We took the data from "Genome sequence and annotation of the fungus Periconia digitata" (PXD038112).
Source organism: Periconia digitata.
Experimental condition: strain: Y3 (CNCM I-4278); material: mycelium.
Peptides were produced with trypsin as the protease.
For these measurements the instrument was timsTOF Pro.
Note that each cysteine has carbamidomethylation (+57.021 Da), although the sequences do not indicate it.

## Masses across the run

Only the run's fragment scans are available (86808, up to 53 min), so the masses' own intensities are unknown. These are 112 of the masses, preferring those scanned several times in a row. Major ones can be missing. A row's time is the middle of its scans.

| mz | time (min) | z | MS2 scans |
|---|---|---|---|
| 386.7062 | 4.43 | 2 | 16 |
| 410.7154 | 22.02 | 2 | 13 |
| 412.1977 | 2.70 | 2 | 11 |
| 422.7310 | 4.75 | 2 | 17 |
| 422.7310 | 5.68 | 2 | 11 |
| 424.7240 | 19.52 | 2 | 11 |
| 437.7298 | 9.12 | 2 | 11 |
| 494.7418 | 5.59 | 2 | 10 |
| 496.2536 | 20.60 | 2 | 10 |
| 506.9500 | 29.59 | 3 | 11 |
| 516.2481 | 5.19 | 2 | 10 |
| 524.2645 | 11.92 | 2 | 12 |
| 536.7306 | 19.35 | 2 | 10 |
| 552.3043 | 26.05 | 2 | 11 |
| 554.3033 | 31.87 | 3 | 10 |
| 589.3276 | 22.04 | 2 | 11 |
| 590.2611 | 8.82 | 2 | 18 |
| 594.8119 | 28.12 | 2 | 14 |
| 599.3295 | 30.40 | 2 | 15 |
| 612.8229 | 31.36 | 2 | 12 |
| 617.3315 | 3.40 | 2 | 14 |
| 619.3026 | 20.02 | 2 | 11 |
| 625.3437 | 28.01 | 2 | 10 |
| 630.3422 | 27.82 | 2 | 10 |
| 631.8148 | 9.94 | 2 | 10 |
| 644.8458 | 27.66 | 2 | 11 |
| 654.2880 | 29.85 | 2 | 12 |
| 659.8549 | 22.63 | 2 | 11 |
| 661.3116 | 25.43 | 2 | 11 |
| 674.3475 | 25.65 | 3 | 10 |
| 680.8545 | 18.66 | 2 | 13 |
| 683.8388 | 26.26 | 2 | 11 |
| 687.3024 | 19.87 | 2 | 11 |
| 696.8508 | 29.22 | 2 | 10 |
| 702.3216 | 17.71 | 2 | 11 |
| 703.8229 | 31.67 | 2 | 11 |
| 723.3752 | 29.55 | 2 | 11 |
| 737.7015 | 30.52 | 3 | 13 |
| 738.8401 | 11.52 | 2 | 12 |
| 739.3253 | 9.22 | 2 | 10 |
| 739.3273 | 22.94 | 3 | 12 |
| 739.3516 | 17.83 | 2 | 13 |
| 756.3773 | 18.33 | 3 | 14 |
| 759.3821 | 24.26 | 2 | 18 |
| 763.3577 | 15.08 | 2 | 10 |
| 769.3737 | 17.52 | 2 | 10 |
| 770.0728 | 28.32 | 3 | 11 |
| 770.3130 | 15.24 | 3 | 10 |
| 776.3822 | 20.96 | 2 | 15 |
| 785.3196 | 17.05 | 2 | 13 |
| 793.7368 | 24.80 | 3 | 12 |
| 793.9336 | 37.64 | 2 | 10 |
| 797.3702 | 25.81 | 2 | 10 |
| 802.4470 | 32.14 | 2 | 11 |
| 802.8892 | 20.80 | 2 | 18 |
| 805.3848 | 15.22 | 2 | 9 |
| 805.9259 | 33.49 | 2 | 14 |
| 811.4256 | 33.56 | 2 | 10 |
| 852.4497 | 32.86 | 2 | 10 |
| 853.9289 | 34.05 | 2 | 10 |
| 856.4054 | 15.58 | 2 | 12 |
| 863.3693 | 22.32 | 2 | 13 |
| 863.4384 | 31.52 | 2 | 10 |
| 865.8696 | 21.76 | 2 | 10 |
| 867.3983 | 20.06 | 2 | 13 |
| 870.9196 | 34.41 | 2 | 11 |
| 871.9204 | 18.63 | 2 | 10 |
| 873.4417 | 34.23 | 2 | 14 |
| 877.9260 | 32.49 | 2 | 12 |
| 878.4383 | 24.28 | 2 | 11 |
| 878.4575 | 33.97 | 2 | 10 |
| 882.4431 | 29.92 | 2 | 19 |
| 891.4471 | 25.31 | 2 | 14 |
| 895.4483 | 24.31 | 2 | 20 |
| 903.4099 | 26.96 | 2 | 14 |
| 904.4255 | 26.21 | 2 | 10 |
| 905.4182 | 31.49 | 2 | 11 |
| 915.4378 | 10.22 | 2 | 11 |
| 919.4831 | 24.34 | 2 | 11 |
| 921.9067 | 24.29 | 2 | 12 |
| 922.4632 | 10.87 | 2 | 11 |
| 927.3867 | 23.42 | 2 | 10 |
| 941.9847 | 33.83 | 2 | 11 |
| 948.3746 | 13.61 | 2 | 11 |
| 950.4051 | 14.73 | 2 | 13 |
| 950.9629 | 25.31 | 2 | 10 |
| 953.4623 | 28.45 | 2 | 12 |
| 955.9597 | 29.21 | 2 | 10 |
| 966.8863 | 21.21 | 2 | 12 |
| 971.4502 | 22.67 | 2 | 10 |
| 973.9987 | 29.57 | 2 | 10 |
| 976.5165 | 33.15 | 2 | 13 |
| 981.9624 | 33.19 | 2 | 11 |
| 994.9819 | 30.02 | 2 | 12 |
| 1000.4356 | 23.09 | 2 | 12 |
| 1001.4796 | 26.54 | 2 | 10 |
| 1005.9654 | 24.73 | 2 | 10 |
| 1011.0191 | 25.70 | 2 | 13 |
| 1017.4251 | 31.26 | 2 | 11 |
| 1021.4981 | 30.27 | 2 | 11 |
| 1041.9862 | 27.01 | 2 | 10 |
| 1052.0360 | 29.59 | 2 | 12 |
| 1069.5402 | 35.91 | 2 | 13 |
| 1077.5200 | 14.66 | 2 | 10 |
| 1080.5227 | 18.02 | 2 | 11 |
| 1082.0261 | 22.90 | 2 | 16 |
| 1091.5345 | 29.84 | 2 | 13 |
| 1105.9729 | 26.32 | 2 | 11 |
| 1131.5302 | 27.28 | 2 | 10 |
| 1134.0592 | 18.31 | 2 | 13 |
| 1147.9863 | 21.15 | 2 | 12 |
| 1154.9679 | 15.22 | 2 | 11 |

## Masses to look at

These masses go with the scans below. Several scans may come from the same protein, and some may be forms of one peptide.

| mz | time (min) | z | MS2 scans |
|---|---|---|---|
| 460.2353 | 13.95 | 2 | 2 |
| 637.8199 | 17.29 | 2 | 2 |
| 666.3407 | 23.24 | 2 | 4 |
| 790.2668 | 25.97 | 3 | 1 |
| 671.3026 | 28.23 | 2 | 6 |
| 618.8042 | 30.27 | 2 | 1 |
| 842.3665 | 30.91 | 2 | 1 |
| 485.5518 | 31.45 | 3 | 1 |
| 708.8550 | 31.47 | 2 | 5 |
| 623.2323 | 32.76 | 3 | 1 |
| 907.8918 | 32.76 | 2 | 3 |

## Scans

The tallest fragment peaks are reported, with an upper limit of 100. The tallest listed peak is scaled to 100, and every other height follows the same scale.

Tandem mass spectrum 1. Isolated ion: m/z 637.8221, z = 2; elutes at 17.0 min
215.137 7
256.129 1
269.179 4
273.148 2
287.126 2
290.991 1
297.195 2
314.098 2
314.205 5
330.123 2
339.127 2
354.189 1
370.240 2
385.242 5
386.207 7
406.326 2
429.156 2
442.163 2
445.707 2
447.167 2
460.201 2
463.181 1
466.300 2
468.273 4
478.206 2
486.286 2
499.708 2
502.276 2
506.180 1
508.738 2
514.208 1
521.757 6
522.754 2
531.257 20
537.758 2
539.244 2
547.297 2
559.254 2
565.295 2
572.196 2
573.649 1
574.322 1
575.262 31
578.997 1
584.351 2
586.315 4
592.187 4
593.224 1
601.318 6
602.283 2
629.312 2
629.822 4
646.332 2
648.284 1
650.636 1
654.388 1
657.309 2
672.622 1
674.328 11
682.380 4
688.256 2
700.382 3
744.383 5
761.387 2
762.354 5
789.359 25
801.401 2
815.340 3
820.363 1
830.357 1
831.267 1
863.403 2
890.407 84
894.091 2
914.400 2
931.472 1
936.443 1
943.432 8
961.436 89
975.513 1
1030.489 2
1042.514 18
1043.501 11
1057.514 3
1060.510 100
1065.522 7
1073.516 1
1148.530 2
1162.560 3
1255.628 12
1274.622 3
Match: TIVATDVPESDK (prob. 0.99)
From: CS domain-containing protein (PDIGIT_LOCUS809, A0A9W4U2E1)
Peaks accounted for:
1060.510,y10
961.436,y9
890.407,y8
575.262,y5
789.359,y7
1042.514,y10-H2O
674.328,y6
1043.501,y10-NH3
943.432,y9-H2O
215.137,b2
601.318,b6
521.757,y10-H2O(2+)
314.205,b3
385.242,b4
682.380,b7-H2O
468.273,b5-H2O
700.382,b7
486.286,b5
478.206,y4
657.309,y6-NH3
460.201,y4-H2O
629.312,prec-NH3(2+)
429.156,int. PESD
445.707,y8(2+)

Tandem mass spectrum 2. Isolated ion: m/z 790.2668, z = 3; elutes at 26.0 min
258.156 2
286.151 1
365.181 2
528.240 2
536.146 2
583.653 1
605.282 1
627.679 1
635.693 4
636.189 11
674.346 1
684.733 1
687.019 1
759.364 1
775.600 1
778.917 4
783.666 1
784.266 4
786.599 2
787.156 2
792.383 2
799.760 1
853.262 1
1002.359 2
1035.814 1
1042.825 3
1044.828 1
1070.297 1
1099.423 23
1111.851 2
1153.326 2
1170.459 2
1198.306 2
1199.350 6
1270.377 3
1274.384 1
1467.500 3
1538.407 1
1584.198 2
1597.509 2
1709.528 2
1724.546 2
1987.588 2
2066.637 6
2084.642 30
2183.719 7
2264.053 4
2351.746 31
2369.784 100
Match: WVDEDEQDEAPDDEDYMSK with an iron(III) ion in place of three protons (+52.911 Da) (unlocalised) (prob. 0.90)
From: CS domain-containing protein (PDIGIT_LOCUS809, A0A9W4U2E1)
Peaks accounted for:
1099.423,y9
1199.350,b9
2066.637,y17-NH3
784.266,prec-H2O(3+)
1270.377,b10
1170.459,y10
1002.359,y8
1987.588,b16-NH3
1597.509,b13
1724.546,y14
258.156,a2
528.240,y4
365.181,y3
1070.297,b8
286.151,b2

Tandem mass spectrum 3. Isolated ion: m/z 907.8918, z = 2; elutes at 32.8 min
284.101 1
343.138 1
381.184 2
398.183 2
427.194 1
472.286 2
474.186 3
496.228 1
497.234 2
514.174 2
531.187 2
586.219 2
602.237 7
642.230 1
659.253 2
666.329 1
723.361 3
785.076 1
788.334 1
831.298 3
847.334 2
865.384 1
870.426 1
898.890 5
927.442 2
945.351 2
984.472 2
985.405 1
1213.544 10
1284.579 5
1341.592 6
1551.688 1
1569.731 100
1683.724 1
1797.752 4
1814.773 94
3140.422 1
Match: MNPMGAGGDGGFGGIDFSK (prob. 0.99)
From: CS domain-containing protein (PDIGIT_LOCUS809, A0A9W4U2E1)
Peaks accounted for:
1814.773,prec
1213.544,y13
602.237,b6
1341.592,y15
1284.579,y14
898.890,prec-H2O(2+)
723.361,y7
831.298,b9
474.186,b4
984.472,y10
514.174,b5-NH3
927.442,y9
659.253,b7
945.351,b11
343.138,b3
870.426,y8
642.230,b7-NH3
666.329,y6
1683.724,y18
1551.688,y17-H2O
496.228,y4

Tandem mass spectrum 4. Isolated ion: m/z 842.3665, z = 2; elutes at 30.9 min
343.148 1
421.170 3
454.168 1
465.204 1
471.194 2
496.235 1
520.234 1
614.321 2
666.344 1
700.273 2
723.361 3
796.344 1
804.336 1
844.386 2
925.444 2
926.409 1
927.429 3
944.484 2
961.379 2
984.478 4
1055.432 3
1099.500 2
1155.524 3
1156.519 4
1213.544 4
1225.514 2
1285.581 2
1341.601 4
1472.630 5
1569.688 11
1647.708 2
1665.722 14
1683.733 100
Compared with scan 3, the neutral mass is about 131.05 Da lighter. Shared peaks include scan 3's y4, y6, y7, y10, y13 and y15. Shifted by that mass: that scan's b6 to 471.194 (b5 here).
Match: NPMGAGGDGGFGGIDFSK (prob. 0.99)
From: CS domain-containing protein (PDIGIT_LOCUS809, A0A9W4U2E1)
Peaks accounted for:
1683.733,prec
1569.688,y17
1472.630,y16
1213.544,y13
984.478,y10
1341.601,y15
1156.519,y12
723.361,y7
471.194,b5
1099.500,y11
700.273,b8
961.379,b11
343.148,b3
666.344,y6
496.235,y4
454.168,b5-NH3

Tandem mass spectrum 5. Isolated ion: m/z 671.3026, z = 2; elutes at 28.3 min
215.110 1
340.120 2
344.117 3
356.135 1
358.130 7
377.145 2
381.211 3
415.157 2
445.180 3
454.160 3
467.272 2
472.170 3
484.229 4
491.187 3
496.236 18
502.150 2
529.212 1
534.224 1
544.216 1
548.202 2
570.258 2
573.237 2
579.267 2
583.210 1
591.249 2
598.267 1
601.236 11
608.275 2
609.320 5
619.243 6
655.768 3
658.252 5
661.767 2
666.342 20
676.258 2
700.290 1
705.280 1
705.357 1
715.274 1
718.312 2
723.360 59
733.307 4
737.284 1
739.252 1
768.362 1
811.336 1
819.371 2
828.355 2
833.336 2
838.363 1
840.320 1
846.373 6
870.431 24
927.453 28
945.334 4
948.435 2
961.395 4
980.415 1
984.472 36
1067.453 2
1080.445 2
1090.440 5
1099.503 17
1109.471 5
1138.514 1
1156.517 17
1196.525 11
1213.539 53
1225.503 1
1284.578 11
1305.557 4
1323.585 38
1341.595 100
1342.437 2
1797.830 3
Relative to scan 4, this peptide measures about 342.13 Da lighter. Recurring here: scan 4's y4, y6, y7, y10, y11, y12 and y13. Moved by the same mass: scan 4's b11 to 619.243 (b8 here).
Match: GAGGDGGFGGIDFSK (prob. 0.99)
From: CS domain-containing protein (PDIGIT_LOCUS809, A0A9W4U2E1)
Peaks accounted for:
1341.595,prec
723.360,y7
1213.539,y13
984.472,y10
927.453,y9
870.431,y8
666.342,y6
496.236,y4
1156.517,y12
1099.503,y11
601.236,b8-H2O
1196.525,y13-NH3
1284.578,y14
358.130,b5
846.373,b11
619.243,b8
658.252,b9-H2O
609.320,y5
1090.440,b13-H2O
961.395,b12
484.229,y10-NH3(2+)
381.211,y3
454.160,b7-H2O
472.170,b7
591.249,a8
676.258,b9
415.157,b6
828.355,b11-H2O
377.145,int. DGGF
340.120,b5-H2O
705.357,y7-H2O
715.274,b10-H2O
598.267,y13-H2O(2+)
1138.514,y12-H2O

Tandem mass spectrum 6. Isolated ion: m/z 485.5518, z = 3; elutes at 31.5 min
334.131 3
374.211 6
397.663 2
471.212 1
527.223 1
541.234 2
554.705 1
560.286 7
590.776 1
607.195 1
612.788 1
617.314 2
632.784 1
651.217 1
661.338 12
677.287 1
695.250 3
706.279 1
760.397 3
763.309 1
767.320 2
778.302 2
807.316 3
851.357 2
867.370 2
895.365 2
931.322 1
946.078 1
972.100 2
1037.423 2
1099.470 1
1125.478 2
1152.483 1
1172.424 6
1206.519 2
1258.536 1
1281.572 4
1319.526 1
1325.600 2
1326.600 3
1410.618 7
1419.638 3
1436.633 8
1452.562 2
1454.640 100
Match: STVT[Phospho]PEVTWAQR (prob. 0.45); alternatively S[Phospho]TVTPEVTWAQR (prob. 0.10)
Positional isomers that this scan does not fully resolve.
From: CS domain-containing protein (PDIGIT_LOCUS809, A0A9W4U2E1), if the peptide is right
Peaks accounted for under the best match:
1454.640,prec
661.338,y5
560.286,y4
374.211,y3
695.250,b6
760.397,y6
895.365,b8
867.370,a8
1152.483,b10

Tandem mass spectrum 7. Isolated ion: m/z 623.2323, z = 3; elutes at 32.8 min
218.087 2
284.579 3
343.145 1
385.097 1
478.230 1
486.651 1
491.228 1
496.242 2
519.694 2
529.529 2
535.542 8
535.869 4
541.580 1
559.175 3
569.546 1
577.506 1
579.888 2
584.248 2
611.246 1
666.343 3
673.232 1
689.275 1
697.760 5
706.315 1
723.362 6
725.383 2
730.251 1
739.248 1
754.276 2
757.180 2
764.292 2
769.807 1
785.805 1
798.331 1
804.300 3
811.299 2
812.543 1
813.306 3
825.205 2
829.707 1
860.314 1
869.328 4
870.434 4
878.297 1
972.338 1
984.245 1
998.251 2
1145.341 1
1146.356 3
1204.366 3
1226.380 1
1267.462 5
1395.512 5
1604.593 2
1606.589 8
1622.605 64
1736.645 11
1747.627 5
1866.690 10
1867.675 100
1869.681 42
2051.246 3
Match: MNPMGAGGDGGFGGIDFSK and an iron(III) ion in place of three protons (+52.911 Da), position not fixed by the fragments (prob. 0.40)
From: CS domain-containing protein (PDIGIT_LOCUS809, A0A9W4U2E1), if the peptide is right
Peaks accounted for:
1622.605,y17
1736.645,y18
723.362,y7
697.760,y15(2+)
870.434,y8
666.343,y6
754.276,y16-H2O(2+)
1604.593,y17-H2O
998.251,b11
496.242,y4
343.145,b3
1145.341,b12
860.314,y18-NH3(2+)
478.230,y4-H2O

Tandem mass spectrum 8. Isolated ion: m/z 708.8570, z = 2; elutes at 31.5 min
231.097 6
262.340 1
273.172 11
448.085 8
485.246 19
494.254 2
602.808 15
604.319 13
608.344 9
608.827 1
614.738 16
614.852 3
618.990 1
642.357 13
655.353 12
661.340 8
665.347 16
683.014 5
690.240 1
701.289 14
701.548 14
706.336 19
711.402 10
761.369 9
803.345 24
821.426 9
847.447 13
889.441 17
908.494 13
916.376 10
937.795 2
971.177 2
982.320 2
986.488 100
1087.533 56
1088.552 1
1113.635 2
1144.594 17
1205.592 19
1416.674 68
Match: [Acetyl]-STVTPEVTWAQR (prob. 0.90)
From: CS domain-containing protein (PDIGIT_LOCUS809, A0A9W4U2E1)
Peaks accounted for:
986.488,y8
1087.533,y9
485.246,y8-NH3(2+)
889.441,y7
661.340,y5
231.097,b2

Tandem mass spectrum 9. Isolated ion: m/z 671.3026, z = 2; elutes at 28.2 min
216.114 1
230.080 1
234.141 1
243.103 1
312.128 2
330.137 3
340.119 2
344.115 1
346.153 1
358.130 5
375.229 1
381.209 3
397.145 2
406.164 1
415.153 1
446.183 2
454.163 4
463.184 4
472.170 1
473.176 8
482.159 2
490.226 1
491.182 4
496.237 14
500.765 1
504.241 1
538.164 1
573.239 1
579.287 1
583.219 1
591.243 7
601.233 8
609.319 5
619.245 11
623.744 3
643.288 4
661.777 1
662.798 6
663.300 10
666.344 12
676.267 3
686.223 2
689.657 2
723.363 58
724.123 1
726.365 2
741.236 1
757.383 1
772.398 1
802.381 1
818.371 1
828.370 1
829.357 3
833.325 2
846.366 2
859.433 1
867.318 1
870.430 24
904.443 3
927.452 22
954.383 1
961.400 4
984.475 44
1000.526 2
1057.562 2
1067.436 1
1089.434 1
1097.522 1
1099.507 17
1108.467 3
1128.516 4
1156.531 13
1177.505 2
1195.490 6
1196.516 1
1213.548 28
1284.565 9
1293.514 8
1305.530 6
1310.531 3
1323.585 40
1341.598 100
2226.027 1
Same precursor as scan 5 and at about the same time. The peaks in common include that scan's y7, y8, y9, y10, y11, y12, y13 and y14.
Match: GAGGDGGFGGIDFSK (prob. 0.99)
From: CS domain-containing protein (PDIGIT_LOCUS809, A0A9W4U2E1)
Peaks accounted for:
1341.598,prec
723.363,y7
984.475,y10
1213.548,y13
870.430,y8
927.452,y9
1099.507,y11
496.237,y4
1156.531,y12
666.344,y6
619.245,b8
1284.565,y14
601.233,b8-H2O
1195.490,b14
662.798,prec-NH3(2+)
609.319,y5
358.130,b5
961.400,b12
454.163,b7-H2O
381.209,y3
676.267,b9
330.137,a5
1108.467,b13
846.366,b11
340.119,b5-H2O
397.145,b6-H2O
1177.505,b14-H2O
243.103,b4
818.371,a11
828.370,b11-H2O
472.170,b7
415.153,b6
234.141,y2
1196.516,y13-NH3

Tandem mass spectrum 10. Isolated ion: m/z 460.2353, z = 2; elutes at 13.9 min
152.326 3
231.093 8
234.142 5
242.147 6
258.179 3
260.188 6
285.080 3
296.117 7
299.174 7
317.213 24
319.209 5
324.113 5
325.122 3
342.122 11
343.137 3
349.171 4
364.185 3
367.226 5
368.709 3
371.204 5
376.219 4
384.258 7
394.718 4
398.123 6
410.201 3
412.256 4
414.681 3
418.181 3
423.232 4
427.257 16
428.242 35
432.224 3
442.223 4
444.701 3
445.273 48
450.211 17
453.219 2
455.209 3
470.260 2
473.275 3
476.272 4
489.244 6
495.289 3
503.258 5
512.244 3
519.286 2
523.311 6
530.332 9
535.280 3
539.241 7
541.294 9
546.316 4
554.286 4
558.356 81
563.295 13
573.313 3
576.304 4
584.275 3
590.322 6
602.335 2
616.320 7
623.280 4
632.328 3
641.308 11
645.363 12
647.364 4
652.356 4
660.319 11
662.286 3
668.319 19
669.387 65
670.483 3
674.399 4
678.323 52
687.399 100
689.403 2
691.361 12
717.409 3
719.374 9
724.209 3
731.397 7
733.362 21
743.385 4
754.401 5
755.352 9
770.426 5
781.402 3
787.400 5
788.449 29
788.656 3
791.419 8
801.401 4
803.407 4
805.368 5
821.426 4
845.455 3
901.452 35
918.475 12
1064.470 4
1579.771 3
Match: QLDLTDSK (prob. 0.99)
From: CS domain-containing protein (PDIGIT_LOCUS809, A0A9W4U2E1)
Peaks accounted for:
678.323,y6
668.319,b6-H2O
450.211,y4
563.295,y5
660.319,y6-H2O
755.352,b7-H2O
791.419,y7
242.147,b2
234.142,y2
554.286,b5-NH3
349.171,y3
470.260,b4

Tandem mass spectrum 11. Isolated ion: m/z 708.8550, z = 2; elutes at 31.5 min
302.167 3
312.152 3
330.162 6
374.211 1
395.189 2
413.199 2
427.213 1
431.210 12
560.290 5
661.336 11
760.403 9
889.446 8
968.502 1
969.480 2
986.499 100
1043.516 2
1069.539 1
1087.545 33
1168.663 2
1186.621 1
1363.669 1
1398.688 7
The same precursor as scan 8 and at about the same time. Shared peaks include that scan's y5, y7, y8 and y9.
Match: [Acetyl]-STVTPEVTWAQR (prob. 0.99)
From: CS domain-containing protein (PDIGIT_LOCUS809, A0A9W4U2E1)
Peaks accounted for:
986.499,y8
1087.545,y9
431.210,b4
661.336,y5
760.403,y6
889.446,y7
330.162,b3
560.290,y4
312.152,b3-H2O
302.167,a3
969.480,y8-NH3
413.199,b4-H2O
374.211,y3
427.213,int. VTPE
1069.539,y9-H2O
1186.621,y10

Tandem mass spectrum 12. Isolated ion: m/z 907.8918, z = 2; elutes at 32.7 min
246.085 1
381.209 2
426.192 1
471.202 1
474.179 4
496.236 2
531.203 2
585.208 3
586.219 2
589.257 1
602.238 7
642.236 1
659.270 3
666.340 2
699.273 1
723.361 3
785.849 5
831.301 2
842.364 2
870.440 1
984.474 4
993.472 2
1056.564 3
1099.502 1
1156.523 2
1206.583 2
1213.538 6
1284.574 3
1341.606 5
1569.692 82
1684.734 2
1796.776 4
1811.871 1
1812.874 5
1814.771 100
The same precursor as scan 3 and at about the same time. The peaks in common include that scan's y4, y6, y7, y8, y10, y13, y14 and y15.
Match: MNPMGAGGDGGFGGIDFSK (prob. 0.99)
From: CS domain-containing protein (PDIGIT_LOCUS809, A0A9W4U2E1)
Peaks accounted for:
1814.771,prec
1569.692,y17
602.238,b6
1213.538,y13
1341.606,y15
474.179,b4
984.474,y10
723.361,y7
585.208,b6-NH3
659.270,b7
1284.574,y14
381.209,y3
666.340,y6
1156.523,y12
531.203,b5
831.301,b9
842.364,y18(2+)
496.236,y4
471.202,int. PMGAGG
870.440,y8
1099.502,y11
246.085,b2
642.236,b7-NH3

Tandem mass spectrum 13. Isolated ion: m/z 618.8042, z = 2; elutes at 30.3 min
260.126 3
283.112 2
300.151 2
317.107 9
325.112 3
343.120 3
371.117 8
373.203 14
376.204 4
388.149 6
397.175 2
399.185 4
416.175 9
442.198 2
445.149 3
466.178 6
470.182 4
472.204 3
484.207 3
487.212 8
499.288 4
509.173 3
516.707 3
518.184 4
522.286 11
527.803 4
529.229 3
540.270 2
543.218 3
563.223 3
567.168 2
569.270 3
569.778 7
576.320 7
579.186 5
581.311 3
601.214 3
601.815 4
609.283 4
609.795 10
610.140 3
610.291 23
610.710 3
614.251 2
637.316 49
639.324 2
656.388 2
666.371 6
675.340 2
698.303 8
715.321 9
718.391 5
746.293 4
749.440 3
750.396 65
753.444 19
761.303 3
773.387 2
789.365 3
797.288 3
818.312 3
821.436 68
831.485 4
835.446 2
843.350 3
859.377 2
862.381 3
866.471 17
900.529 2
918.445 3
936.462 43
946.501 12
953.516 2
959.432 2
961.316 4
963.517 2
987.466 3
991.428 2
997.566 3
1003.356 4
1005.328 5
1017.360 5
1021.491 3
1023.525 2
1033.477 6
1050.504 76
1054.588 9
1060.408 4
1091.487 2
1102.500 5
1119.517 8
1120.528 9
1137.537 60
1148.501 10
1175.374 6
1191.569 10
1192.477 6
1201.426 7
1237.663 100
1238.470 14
Match: VSNDAIDFLDK (prob. 0.99)
From: Casein kinase II subunit alpha (PDIGIT_LOCUS2183, A0A9W4XQN1)
Peaks accounted for:
1050.504,y9
821.436,y7
750.396,y6
1137.537,y10
637.316,y5
936.462,y8
610.291,prec-NH3(2+)
522.286,y4
609.795,prec-H2O(2+)
317.107,int. SND
715.321,b7
1120.528,y10-H2O iso1
416.175,b4
487.212,b5
1119.517,y10-H2O
1033.477,y9-NH3
470.182,b5-NH3
569.270,y10(2+)
862.381,b8
918.445,y8-H2O
300.151,int. DAI

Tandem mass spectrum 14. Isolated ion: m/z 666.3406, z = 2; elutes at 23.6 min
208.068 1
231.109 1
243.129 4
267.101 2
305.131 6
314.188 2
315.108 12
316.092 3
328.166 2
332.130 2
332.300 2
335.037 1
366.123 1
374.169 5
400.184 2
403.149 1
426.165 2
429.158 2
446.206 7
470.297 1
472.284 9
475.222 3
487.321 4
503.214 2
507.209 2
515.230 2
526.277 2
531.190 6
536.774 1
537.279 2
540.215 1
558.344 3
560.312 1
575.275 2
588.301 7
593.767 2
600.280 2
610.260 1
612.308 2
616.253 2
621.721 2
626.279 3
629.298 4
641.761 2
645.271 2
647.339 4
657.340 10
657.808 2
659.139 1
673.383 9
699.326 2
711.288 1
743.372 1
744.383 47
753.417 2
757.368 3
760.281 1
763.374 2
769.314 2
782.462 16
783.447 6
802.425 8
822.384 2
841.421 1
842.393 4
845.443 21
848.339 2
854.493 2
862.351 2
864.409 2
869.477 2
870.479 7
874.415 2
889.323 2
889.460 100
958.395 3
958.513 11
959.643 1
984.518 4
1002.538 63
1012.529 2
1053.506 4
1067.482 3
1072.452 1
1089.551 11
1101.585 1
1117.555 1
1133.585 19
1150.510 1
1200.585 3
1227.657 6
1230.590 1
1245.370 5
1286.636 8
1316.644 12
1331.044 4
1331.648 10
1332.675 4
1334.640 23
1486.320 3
Match: SQNLVTTTPASGR (prob. 0.25); alternatively IEWTEIPAASSK (prob. 0.10)
Different peptides fit this precursor.
From: Uncharacterized protein (PDIGIT_LOCUS8221, A0A9W4UGY7), if the peptide is right
Peaks accounted for under the best match:
889.460,y9
1002.538,y10
744.383,b7
845.443,b8
657.340,prec-H2O(2+)
588.301,y6
984.518,y10-H2O

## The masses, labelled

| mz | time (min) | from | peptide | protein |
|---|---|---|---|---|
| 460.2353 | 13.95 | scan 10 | QLDLTDSK | CS domain-containing protein (A0A9W4U2E1) |
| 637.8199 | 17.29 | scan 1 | TIVATDVPESDK | CS domain-containing protein (A0A9W4U2E1) |
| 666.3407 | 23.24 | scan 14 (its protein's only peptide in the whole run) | SQNLVTTTPASGR (only a guess) | Uncharacterized protein (A0A9W4UGY7), if the peptide is right (rests on one peptide) |
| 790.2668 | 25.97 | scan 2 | WVDEDEQDEAPDDEDYMSK with an iron(III) ion in place of three protons (+52.911 Da); the site is not settled | CS domain-containing protein (A0A9W4U2E1) |
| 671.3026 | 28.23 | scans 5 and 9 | GAGGDGGFGGIDFSK | CS domain-containing protein (A0A9W4U2E1) |
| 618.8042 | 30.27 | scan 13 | VSNDAIDFLDK | Casein kinase II subunit alpha (A0A9W4XQN1) |
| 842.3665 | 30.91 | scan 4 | NPMGAGGDGGFGGIDFSK | CS domain-containing protein (A0A9W4U2E1) |
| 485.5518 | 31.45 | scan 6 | STVT[Phospho]PEVTWAQR (only a guess) | CS domain-containing protein (A0A9W4U2E1), if the peptide is right |
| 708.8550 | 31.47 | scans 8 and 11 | [Acetyl]-STVTPEVTWAQR | CS domain-containing protein (A0A9W4U2E1) |
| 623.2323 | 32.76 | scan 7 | MNPMGAGGDGGFGGIDFSK + an iron(III) ion in place of three protons (+52.911 Da) (site open) (only a guess) | CS domain-containing protein (A0A9W4U2E1), if the peptide is right |
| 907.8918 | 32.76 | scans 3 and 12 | MNPMGAGGDGGFGGIDFSK | CS domain-containing protein (A0A9W4U2E1) |

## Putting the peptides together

- Scans 1, 2, 3, 4, 5, 8, 9, 10, 11 and 12: 7 peptides of CS domain-containing protein (PDIGIT_LOCUS809, A0A9W4U2E1). These scans cover residues 2-13, 27-46 and 118-155 of its 208 residues. Scans 6 and 7 may belong here too.